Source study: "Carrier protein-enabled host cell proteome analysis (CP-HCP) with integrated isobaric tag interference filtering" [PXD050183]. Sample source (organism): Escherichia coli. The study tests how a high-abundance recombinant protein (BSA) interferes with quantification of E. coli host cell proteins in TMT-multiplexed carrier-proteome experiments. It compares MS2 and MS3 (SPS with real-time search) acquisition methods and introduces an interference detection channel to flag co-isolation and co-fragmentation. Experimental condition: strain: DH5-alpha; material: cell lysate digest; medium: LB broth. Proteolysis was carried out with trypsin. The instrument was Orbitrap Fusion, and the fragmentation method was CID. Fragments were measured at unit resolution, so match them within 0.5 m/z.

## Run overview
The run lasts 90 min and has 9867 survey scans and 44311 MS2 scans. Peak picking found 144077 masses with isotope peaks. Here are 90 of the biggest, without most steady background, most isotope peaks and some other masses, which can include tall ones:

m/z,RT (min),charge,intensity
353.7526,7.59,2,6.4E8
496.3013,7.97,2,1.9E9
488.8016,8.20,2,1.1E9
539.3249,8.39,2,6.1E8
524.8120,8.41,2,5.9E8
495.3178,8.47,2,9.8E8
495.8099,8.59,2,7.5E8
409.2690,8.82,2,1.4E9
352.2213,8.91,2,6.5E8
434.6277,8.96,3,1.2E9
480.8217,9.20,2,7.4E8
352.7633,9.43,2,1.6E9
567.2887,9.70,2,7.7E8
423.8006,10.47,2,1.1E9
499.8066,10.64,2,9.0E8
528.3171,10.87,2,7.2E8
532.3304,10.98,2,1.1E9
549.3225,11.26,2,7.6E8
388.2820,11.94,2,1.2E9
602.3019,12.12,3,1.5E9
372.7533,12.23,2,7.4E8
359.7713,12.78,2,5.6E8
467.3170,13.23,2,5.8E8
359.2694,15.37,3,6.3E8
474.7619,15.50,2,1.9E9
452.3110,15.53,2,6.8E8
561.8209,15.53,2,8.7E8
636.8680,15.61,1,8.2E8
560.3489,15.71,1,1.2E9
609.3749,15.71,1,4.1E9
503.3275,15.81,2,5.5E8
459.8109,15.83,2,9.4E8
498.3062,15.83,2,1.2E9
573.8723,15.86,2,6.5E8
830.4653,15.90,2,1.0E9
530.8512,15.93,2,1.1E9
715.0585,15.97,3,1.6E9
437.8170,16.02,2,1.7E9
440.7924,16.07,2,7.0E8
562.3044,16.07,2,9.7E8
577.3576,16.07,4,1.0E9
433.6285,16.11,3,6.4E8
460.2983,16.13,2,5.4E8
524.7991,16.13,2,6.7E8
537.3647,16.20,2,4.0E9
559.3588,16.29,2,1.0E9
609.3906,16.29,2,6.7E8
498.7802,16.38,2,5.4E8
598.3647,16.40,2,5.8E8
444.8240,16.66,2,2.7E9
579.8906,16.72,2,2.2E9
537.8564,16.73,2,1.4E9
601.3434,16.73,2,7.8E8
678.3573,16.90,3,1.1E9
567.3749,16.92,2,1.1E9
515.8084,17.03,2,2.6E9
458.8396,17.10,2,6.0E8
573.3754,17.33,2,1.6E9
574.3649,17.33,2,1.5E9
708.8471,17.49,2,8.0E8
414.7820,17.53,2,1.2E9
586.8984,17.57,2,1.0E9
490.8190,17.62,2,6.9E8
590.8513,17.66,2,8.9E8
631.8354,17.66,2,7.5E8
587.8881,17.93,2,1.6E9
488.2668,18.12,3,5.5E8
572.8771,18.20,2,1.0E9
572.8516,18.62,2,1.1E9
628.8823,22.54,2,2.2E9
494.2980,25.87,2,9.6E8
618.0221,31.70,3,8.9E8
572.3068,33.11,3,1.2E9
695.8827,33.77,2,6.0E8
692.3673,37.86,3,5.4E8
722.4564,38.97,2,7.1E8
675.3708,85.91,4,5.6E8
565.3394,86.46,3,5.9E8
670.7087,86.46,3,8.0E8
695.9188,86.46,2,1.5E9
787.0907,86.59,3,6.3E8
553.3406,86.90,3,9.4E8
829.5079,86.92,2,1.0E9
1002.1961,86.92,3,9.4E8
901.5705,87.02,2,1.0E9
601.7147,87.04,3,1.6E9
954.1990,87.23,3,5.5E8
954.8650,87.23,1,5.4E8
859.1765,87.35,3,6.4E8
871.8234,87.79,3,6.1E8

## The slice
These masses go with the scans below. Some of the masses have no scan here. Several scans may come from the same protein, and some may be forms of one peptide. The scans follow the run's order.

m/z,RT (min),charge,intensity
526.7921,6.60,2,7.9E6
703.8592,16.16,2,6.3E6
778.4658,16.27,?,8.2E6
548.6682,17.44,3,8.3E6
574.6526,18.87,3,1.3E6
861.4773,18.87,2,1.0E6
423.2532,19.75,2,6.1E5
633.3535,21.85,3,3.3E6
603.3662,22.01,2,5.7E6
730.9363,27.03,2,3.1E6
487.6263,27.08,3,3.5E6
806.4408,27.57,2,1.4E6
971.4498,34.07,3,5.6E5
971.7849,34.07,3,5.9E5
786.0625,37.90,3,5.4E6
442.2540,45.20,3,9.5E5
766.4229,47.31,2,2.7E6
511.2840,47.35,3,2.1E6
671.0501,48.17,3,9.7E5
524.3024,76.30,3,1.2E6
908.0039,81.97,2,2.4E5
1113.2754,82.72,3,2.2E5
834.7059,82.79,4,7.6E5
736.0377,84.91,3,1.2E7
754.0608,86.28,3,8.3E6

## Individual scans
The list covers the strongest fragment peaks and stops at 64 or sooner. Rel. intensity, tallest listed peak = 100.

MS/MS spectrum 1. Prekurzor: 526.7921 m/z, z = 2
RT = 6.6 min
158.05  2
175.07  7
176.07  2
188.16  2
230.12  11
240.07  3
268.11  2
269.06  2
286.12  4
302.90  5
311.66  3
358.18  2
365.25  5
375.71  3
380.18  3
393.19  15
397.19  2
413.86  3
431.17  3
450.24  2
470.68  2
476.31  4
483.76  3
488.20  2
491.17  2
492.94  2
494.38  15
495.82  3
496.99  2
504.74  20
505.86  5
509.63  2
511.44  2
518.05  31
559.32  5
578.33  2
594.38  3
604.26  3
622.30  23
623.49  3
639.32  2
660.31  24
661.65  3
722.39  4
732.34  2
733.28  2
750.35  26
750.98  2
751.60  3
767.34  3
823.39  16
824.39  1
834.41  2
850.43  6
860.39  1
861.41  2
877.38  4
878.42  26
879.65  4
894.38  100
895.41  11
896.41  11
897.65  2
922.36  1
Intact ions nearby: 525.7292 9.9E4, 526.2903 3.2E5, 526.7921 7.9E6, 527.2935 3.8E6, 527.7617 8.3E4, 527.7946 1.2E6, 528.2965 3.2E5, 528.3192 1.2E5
Ranked matches: {"(+229.16)-TYQQAGR": 0.80}
Labelled peaks:
158.05  y1-NH3
175.07  y1
286.12  y3-NH3
431.17  y4
476.31  b2-H2O
494.38  b2
518.05  precursor-H2O++
559.32  y5
594.38  a3
604.26  b3-H2O
622.30  b3
623.49  b3 M+1
732.34  b4-H2O
733.28  b4-NH3
750.35  b4
850.43  a6
860.39  b6-H2O
861.41  b6-NH3
878.42  b6

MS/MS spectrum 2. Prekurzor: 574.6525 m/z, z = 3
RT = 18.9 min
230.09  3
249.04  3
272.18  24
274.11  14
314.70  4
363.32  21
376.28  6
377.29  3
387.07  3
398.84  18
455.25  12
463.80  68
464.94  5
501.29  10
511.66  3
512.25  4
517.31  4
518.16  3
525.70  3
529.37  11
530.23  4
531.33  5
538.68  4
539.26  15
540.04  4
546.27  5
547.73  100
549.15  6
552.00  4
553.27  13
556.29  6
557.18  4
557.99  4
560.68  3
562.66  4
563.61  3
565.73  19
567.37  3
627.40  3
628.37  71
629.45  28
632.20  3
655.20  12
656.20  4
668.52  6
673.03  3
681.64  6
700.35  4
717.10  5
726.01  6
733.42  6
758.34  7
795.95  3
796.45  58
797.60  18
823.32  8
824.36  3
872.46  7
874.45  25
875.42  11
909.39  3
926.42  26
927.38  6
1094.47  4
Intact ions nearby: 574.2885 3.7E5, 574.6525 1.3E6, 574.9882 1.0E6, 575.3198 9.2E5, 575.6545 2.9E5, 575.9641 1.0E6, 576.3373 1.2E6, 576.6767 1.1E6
Ranked matches: {"(+229.16)-SIVVPAPEAQNDPR": 0.99}
Labelled peaks:
272.18  y2
363.32  b5++
398.84  b6++
463.80  y8++
501.29  y4
529.37  b3
530.23  b3 M+1
547.73  y10++
628.37  b4
668.52  b11++
700.35  y6
726.01  b12++
796.45  b6
797.60  b6 M+1
909.39  y8-NH3
926.42  y8
927.38  y8 M+1
1094.47  y10

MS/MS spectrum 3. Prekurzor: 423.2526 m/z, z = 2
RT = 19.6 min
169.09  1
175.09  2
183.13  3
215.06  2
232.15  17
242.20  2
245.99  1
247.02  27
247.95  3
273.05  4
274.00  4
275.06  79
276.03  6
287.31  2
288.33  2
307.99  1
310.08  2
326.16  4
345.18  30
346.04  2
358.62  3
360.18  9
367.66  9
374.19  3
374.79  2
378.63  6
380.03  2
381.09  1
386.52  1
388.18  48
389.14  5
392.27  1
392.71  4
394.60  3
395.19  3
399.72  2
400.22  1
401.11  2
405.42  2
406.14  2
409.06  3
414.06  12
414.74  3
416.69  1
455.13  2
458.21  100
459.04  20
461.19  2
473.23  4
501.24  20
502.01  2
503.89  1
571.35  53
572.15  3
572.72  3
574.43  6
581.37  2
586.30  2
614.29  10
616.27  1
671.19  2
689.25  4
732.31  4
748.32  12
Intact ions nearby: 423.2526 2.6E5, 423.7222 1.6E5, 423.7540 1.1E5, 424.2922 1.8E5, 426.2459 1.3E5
Ranked matches: {"(+42.01)-MTLLAVR": 0.95}
Labelled peaks:
247.02  a2
275.06  b2
345.18  y3
360.18  a3
388.18  b3
389.14  b3 M+1
414.06  precursor-H2O++
458.21  y4
459.04  y4 M+1
473.23  a4
501.24  b4
571.35  y5

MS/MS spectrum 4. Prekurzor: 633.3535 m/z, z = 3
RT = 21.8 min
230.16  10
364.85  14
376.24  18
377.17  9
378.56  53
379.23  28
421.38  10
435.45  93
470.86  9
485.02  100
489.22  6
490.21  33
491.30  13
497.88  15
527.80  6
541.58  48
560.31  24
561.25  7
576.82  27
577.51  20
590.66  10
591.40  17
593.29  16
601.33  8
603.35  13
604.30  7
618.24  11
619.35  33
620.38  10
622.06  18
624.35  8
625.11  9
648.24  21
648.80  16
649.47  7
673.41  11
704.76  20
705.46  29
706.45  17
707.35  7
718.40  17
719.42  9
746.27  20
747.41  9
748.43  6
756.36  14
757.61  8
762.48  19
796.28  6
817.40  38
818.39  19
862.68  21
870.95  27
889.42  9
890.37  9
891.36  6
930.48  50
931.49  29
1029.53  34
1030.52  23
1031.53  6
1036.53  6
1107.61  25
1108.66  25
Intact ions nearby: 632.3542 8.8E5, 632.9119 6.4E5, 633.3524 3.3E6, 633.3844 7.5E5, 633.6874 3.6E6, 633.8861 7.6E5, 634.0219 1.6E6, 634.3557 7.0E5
Ranked matches: {"(+229.16)-FGGQHLVIAQQSLDR": 0.99}
Labelled peaks:
378.56  b5++
435.45  b6++
485.02  b7++
489.22  y13+++
490.21  y4
541.58  b8++
576.82  b9++
601.33  b4-H2O or y5-NH3
618.24  y5
619.35  b4
620.38  b4 M+1
704.76  b11++ or y12++
746.27  y6
747.41  y6 M+1
756.36  b5
817.40  y7
818.39  y7 M+1
862.68  b14++
930.48  y8
931.49  y8 M+1
1029.53  y9
1030.52  y9 M+1

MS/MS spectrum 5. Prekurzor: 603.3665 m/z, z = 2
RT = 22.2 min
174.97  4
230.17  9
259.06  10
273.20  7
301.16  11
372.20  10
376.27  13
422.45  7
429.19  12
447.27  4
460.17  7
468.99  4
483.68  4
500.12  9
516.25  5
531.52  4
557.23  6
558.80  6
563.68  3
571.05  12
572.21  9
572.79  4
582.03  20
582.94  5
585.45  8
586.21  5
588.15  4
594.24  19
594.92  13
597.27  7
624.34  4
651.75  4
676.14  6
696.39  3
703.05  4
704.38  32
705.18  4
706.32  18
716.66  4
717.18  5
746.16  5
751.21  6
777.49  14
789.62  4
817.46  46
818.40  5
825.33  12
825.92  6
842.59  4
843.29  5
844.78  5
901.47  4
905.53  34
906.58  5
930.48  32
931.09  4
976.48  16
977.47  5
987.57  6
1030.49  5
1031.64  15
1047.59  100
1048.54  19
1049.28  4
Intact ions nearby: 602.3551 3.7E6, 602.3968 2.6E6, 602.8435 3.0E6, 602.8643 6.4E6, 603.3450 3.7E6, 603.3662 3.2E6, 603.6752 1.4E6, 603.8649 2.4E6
Ranked matches: {"(+229.16)-AQAGFILTR": 0.99}
Labelled peaks:
174.97  y1
259.06  y2-NH3
273.20  a1
301.16  b1
372.20  y3-NH3
429.19  b2
557.23  b4
594.24  precursor-H2O++
704.38  b5
705.18  b5 M+1
706.32  y6
777.49  y7
817.46  b6
818.40  b6 M+1
905.53  y8
906.58  y8 M+1
930.48  b7
1031.64  b8

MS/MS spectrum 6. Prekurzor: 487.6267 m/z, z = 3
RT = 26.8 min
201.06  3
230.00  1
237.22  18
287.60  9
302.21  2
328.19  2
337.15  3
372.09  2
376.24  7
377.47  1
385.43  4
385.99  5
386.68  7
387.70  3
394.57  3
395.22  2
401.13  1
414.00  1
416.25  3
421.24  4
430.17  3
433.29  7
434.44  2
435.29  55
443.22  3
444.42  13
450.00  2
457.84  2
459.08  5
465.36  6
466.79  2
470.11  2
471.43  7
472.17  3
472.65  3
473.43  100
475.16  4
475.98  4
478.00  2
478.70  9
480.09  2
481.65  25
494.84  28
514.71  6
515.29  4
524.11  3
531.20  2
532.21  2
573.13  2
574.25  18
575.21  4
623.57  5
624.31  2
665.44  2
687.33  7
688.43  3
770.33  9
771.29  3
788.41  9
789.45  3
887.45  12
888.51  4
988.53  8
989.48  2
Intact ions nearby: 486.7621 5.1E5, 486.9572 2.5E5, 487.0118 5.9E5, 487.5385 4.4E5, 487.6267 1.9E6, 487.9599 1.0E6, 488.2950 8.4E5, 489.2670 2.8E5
Ranked matches: {"(+229.16)-NETLTSLPK(+229.16)": 0.90}
Labelled peaks:
237.22  y2++ or b2++
287.60  b3++
337.15  y4++
376.24  y1
435.29  y6-H2O++
444.42  y6++
473.43  y2
481.65  precursor-H2O+++
494.84  y7++ or b7++
574.25  b3
575.21  b3 M+1
687.33  b4
688.43  b4 M+1
770.33  b5-H2O
771.29  b5-H2O M+1
788.41  b5
789.45  b5 M+1
887.45  y6
888.51  y6 M+1

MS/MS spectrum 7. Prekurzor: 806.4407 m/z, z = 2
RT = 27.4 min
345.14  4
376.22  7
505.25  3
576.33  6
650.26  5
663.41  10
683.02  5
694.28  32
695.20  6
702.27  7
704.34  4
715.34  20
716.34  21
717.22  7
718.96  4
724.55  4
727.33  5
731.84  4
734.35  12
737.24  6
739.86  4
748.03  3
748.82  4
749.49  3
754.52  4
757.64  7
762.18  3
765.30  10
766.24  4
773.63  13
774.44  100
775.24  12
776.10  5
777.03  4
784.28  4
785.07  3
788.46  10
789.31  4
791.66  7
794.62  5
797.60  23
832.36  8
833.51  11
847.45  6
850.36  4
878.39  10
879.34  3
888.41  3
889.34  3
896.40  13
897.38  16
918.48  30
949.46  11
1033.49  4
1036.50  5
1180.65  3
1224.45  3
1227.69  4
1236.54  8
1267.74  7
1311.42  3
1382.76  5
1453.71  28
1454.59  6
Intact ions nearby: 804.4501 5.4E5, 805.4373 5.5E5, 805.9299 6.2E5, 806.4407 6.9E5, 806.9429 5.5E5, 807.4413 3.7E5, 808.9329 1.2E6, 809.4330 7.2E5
Ranked matches: {"(+229.16)-DSFDALASAEK(+229.16)": 0.99}
Labelled peaks:
345.14  b1
376.22  y1
505.25  y2
576.33  y3
663.41  y4
694.28  b4
695.20  b4 M+1
716.34  y5-H2O
717.22  y5-H2O M+1
734.35  y5
765.30  b5
766.24  b5 M+1
797.60  precursor-H2O++
847.45  y6
850.36  a6
878.39  b6
879.34  b6 M+1
918.48  y7
949.46  b7
1033.49  y8
1036.50  b8
1180.65  y9
1236.54  b10
1267.74  y10

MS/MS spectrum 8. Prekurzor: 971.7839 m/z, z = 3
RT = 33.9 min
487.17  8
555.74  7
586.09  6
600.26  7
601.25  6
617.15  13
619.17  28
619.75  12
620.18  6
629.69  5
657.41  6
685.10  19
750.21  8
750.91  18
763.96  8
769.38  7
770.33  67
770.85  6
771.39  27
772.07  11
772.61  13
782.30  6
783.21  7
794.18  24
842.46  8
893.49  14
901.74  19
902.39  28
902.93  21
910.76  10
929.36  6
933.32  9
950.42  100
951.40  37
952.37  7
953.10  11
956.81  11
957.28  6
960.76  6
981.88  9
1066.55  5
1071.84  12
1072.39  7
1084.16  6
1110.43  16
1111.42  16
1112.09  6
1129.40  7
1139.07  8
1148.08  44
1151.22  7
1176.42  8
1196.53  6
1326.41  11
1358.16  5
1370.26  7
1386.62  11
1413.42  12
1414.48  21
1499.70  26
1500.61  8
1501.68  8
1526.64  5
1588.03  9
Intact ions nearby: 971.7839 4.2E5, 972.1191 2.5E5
Ranked matches: {"(+229.16)-EQLGLPSSDTEISDTC(+57.02)PAYDEEAR at M+1": 0.60, "(+229.16)-EQ(+0.98)LGLPSSDTEISDTC(+57.02)PAYDEEAR": 0.05}
Either deamidation, or the instrument picked a heavier isotope.
Labelled peaks under the best match:
555.74  y9++
600.26  b3
619.17  y5
657.41  b4
763.96  y13++
770.33  b5
782.30  y6
794.18  b13++
842.46  b14-H2O++
902.39  b15++
933.32  y8-NH3
950.42  y8
951.40  y8 M+1
981.88  b16++
1071.84  y19++
1110.43  y9
1326.41  y11
1386.62  b11
1413.42  y12
1499.70  b12
1500.61  b12 M+1
1526.64  y13

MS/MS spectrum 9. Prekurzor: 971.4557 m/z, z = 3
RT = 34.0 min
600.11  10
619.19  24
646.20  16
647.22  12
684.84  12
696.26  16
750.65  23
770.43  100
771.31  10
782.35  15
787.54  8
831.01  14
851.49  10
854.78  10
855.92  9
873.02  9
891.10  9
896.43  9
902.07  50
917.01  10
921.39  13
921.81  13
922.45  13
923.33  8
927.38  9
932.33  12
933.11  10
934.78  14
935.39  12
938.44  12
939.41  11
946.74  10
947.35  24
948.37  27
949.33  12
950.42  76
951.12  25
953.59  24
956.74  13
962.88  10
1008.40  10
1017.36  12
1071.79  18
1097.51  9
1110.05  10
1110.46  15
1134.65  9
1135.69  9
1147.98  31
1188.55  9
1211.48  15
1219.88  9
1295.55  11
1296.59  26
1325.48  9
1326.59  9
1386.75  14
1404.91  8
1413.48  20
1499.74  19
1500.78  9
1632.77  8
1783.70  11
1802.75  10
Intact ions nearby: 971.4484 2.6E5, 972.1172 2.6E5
Ranked matches: {"(+229.16)-EQLGLPSSDTEISDTC(+57.02)PAYDEEAR": 0.90}
Labelled peaks:
619.19  y5
750.65  b12++
770.43  b5
771.31  b5 M+1
782.35  y6
851.49  b14++
902.07  b15++
950.42  y8
1071.79  y19++
1110.46  y9
1147.98  b19++
1211.48  y10
1386.75  b11
1413.48  y12
1499.74  b12
1500.78  b12 M+1

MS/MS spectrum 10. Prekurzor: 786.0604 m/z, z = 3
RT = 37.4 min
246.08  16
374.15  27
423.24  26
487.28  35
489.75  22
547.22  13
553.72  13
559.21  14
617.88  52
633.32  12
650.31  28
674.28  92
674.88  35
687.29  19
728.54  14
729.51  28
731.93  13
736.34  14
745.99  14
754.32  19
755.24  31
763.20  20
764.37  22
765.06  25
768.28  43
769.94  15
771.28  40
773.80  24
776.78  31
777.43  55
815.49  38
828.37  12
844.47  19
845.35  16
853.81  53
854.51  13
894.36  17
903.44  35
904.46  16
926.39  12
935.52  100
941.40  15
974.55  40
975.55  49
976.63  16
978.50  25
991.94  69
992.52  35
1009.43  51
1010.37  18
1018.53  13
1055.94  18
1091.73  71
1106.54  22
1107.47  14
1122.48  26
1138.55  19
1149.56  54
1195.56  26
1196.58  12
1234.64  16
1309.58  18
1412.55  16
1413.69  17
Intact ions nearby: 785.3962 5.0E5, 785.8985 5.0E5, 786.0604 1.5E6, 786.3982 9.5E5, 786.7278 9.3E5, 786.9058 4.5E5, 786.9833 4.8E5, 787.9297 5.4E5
Ranked matches: {"(+229.16)-ELSQQYQQLDDEYLQAR": 0.99}
Labelled peaks:
246.08  y2
374.15  y3
487.28  y4
489.75  b6++
559.21  b3
617.88  b8++
633.32  y5-NH3
650.31  y5
674.28  b9++
687.29  b4
731.93  b10++
771.28  y12++
815.49  b5
853.81  b12++
894.36  y7
926.39  b13-H2O++
935.52  b13++
978.50  b6
991.94  b14++
1009.43  y8
1010.37  y8 M+1
1055.94  b15++
1091.73  b16++
1106.54  b7
1107.47  b7 M+1
1122.48  y9
1234.64  b8

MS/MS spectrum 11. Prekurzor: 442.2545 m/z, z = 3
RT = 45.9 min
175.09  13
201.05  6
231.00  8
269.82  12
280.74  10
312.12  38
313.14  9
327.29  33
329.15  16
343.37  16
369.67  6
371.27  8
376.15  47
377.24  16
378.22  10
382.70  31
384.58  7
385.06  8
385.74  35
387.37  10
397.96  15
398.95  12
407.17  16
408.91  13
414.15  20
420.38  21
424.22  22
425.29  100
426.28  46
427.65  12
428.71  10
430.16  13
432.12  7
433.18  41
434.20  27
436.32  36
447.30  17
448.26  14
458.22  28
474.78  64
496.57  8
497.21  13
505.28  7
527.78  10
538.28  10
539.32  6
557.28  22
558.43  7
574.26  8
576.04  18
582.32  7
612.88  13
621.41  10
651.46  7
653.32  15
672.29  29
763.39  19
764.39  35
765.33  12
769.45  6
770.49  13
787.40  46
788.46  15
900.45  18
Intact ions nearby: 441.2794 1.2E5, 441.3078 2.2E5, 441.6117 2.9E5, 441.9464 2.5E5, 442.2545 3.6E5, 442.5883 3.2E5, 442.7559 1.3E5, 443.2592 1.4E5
Ranked matches: {"(+229.16)-IDVDDLLHR": 0.99}
Labelled peaks:
175.09  y1
269.82  y4++
312.12  y2
327.29  y5++
384.58  y6++
407.17  y3-H2O
425.29  y3
430.16  a2
436.32  precursor-H2O+++
458.22  b2
538.28  y4
557.28  b3
558.43  b3 M+1
576.04  b8++
653.32  y5
672.29  b4
769.45  b5-H2O
787.40  b5
788.46  b5 M+1
900.45  b6

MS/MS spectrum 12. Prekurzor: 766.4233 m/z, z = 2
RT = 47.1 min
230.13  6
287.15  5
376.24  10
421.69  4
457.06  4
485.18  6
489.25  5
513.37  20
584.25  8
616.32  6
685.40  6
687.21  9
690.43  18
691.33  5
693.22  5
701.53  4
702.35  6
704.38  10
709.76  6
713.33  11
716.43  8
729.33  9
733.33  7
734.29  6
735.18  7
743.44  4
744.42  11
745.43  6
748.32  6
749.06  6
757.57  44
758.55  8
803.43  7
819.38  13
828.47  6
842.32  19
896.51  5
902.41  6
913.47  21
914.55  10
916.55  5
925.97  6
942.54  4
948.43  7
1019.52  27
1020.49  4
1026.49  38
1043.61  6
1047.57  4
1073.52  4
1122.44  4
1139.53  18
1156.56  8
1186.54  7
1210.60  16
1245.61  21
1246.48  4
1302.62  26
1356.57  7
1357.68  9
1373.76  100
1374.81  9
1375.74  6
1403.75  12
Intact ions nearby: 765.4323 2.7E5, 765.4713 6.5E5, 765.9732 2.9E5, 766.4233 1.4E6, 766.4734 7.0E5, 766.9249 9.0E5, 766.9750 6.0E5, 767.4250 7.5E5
Ranked matches: {"(+229.16)-GPEAEEALIAFR": 0.99}
Labelled peaks:
287.15  b1
376.24  y3-NH3
485.18  a3
489.25  y4-NH3
513.37  b3
584.25  b4
685.40  a5
690.43  y6
691.33  y6 M+1
713.33  b5
757.57  precursor-H2O++
819.38  y7
842.32  b6
913.47  b7
914.55  b7 M+1
948.43  y8
1019.52  y9
1020.49  y9 M+1
1026.49  b8
1139.53  b9
1210.60  b10
1245.61  y11
1246.48  y11 M+1
1357.68  b11

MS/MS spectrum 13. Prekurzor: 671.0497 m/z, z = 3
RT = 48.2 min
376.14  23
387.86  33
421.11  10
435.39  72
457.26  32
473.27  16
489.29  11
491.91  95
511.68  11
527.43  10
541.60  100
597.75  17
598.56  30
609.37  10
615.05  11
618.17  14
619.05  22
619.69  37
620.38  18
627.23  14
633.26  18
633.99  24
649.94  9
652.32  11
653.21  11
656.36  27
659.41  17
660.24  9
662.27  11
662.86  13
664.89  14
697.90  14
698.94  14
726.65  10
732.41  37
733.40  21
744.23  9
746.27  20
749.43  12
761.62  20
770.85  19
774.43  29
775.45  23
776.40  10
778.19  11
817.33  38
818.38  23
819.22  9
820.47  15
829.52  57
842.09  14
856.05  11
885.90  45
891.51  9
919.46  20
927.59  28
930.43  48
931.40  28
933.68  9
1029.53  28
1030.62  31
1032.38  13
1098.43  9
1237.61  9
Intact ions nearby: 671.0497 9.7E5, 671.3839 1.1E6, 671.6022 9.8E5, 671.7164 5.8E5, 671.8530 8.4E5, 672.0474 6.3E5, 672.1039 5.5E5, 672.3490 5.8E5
Against scan 4, this peptide measures about 113.09 Da heavier. Shared peaks include scan 4's y5, y6, y7, y8 and y9. Shifted by that mass, divided by the ion's charge: that scan's b4 to 732.41 (b5 here), b5++ to 435.39 (b6++ here), b6++ to 491.91 (b7++ here), b7++ to 541.60 (b8++ here), b8++ to 597.75 (b9++ here).
Ranked matches: {"(+229.16)-LFGGQHLVIAQQSLDR": 0.99}
Labelled peaks:
435.39  b6++
491.91  b7++
541.60  b8++
597.75  b9++
618.17  y5
633.26  b10++
732.41  b5
733.40  b5 M+1
746.27  y6
761.62  b12++ or y14++
817.33  y7
818.38  y7 M+1
919.46  b15++
930.43  y8
931.40  y8 M+1
1029.53  y9

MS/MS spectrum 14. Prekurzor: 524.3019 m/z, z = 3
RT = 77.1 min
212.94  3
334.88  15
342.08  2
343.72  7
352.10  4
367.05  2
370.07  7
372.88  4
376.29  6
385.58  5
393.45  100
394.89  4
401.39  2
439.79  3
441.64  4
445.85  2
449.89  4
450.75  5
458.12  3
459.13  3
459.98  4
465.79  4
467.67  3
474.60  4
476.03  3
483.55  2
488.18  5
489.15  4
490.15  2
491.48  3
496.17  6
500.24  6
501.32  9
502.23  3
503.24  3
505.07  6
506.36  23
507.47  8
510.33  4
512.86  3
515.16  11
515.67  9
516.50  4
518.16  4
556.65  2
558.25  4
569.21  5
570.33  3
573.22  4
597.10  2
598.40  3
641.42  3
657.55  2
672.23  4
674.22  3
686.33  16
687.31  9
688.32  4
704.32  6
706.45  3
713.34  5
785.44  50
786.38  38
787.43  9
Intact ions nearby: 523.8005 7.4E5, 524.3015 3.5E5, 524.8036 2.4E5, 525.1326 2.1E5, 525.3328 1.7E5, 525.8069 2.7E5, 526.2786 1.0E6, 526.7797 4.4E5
Ranked matches: {"(+229.16)-MVNLVIVSHSSR": 0.25}
Labelled peaks:
393.45  y7++
573.22  y5
672.23  y6
785.44  y7

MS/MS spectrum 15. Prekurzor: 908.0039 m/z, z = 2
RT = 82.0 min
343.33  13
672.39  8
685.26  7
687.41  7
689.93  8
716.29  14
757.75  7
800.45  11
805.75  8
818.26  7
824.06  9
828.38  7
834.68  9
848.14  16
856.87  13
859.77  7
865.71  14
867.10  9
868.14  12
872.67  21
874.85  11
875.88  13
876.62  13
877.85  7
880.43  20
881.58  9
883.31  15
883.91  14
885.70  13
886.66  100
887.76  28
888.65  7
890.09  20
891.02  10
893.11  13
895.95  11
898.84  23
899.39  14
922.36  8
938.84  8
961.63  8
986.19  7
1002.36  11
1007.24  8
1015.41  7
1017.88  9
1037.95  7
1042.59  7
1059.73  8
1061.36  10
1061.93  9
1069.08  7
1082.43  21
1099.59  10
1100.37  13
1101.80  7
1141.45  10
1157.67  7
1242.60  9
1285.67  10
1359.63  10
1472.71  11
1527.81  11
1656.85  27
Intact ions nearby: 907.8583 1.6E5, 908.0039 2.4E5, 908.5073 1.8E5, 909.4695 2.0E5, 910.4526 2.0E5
Ranked matches: {"(+229.16)-LLSEQLGEGEIELR": 0.90}
Labelled peaks:
343.33  b1
672.39  b4
716.29  y6
800.45  b5
828.38  y7-NH3
898.84  precursor-H2O++
1015.41  y9
1099.59  b8
1285.67  b10
1359.63  y12
1472.71  y13
1527.81  b12

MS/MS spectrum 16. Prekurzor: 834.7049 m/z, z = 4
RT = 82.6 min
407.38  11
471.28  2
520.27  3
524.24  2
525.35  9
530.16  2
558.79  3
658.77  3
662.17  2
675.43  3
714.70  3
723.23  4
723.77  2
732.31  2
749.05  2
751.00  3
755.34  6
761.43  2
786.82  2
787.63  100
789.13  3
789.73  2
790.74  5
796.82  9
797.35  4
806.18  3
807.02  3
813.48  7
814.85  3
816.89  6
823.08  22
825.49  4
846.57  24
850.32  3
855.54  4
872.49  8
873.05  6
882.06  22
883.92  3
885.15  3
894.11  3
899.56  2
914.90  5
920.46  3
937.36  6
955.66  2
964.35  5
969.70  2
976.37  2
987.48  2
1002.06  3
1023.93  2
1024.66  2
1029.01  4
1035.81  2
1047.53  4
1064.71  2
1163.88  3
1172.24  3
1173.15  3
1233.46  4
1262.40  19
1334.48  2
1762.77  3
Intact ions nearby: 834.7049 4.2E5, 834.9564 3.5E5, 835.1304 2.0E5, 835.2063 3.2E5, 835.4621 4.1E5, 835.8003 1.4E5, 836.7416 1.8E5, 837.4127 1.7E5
Ranked matches: {"(+229.16)-QLAEDNFGETEEVAPPTLRPVPPVSGK(+229.16)": 0.90}
Labelled peaks:
407.38  y6++
471.28  b2
520.27  y3
525.35  b3-NH3 or y13+++
787.63  y13++
796.82  b12++
813.48  y6
823.08  y14++
846.57  b13++
882.06  b14++
1047.53  b7
1233.46  b9
1262.40  b21++
1334.48  b10
1762.77  b14

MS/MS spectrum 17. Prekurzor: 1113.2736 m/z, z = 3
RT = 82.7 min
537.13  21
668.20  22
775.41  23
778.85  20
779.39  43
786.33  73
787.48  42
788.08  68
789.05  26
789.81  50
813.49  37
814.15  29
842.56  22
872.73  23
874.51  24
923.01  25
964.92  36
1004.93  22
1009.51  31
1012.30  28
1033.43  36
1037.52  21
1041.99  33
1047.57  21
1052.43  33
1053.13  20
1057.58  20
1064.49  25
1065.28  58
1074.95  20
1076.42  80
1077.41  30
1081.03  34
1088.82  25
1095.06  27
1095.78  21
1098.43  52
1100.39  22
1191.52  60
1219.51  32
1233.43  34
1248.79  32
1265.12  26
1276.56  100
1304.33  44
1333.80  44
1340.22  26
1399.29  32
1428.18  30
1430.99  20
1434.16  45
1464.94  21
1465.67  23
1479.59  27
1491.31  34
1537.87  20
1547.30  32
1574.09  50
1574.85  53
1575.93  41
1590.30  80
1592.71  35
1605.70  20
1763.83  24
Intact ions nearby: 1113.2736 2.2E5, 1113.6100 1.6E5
Ranked matches: {"(+229.16)-QLAEDNFGETEEVAPPTLRPVPPVSGK(+229.16) at M+2": 0.85}
Labelled peaks:
668.20  y17+++ or b10++
786.33  b5
813.49  y6
814.15  y14-H2O++
872.73  y15++
1009.51  y8
1047.57  b7
1052.43  y18++
1233.43  b9
1574.09  y13
1592.71  b12

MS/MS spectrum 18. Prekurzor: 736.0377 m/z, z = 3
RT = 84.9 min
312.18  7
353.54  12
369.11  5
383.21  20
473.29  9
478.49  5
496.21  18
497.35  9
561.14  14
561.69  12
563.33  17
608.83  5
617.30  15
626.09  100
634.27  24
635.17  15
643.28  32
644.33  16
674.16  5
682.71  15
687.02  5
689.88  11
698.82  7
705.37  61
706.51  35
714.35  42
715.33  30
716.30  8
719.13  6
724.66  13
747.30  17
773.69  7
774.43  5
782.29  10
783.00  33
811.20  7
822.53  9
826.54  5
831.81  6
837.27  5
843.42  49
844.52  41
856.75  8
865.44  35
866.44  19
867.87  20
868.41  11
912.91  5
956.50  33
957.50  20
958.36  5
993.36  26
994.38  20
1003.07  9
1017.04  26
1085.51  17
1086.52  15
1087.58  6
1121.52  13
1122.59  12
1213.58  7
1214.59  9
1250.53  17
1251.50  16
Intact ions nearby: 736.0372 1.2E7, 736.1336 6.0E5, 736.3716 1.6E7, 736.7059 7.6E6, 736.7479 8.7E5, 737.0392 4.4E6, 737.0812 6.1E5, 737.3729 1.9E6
Ranked matches: unknown

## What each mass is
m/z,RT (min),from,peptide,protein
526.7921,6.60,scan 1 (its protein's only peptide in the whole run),(+229.16)-TYQQAGR (uncertain),"yniB, if the peptide is right (rests on one peptide)"
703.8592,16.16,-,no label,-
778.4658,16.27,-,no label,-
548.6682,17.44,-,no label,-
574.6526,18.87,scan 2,(+229.16)-SIVVPAPEAQNDPR,hxpB
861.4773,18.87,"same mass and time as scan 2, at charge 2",(+229.16)-SIVVPAPEAQNDPR,hxpB
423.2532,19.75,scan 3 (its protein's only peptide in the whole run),(+42.01)-MTLLAVR,Ferric enterobactin transport ATP-binding protein (Q8X585) (rests on one peptide)
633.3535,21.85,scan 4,(+229.16)-FGGQHLVIAQQSLDR,yniA
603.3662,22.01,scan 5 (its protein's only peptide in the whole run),(+229.16)-AQAGFILTR,polB (rests on one peptide)
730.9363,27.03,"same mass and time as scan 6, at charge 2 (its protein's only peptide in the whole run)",(+229.16)-NETLTSLPK(+229.16),yfaA (rests on one peptide)
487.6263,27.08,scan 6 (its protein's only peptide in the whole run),(+229.16)-NETLTSLPK(+229.16),yfaA (rests on one peptide)
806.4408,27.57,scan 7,(+229.16)-DSFDALASAEK(+229.16),hxpB
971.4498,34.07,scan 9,(+229.16)-EQLGLPSSDTEISDTC(+57.02)PAYDEEAR,dhaM
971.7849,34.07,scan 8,(+229.16)-EQLGLPSSDTEISDTC(+57.02)PAYDEEAR at M+1 (uncertain),"dhaM, if the peptide is right"
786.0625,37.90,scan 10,(+229.16)-ELSQQYQQLDDEYLQAR,dhaM
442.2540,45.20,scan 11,(+229.16)-IDVDDLLHR,dhaM
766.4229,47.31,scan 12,(+229.16)-GPEAEEALIAFR,dhaM
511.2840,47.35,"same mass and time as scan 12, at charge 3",(+229.16)-GPEAEEALIAFR,dhaM
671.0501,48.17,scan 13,(+229.16)-LFGGQHLVIAQQSLDR,yniA
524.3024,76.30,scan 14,(+229.16)-MVNLVIVSHSSR (only a guess),"dhaM, if the peptide is right"
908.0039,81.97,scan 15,(+229.16)-LLSEQLGEGEIELR,yniA
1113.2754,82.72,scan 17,(+229.16)-QLAEDNFGETEEVAPPTLRPVPPVSGK(+229.16) at M+2,dhaM
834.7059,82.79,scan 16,(+229.16)-QLAEDNFGETEEVAPPTLRPVPPVSGK(+229.16),dhaM
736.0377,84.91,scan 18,no label,-
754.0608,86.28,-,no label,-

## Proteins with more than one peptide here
- Scans 2 and 7: 2 peptides of Hexitol phosphatase B (hxpB, Q7ADF8). These scans cover residues 133-143 and 188-201 of its 222 residues.
- Scans 4, 13 and 15: 3 peptides of Probable ketoamine kinase YniA (yniA, P58065). These scans cover residues 8-21 and 267-282 of its 286 residues.
- Scans 9, 10, 11, 12, 16 and 17: 5 peptides of PEP-dependent dihydroxyacetone kinase, phosphoryl donor subunit DhaM (dhaM, P37349). These scans cover residues 133-156, 221-259, 352-368 and 370-378 of its 472 residues. Scans 8 and 14 may belong here too.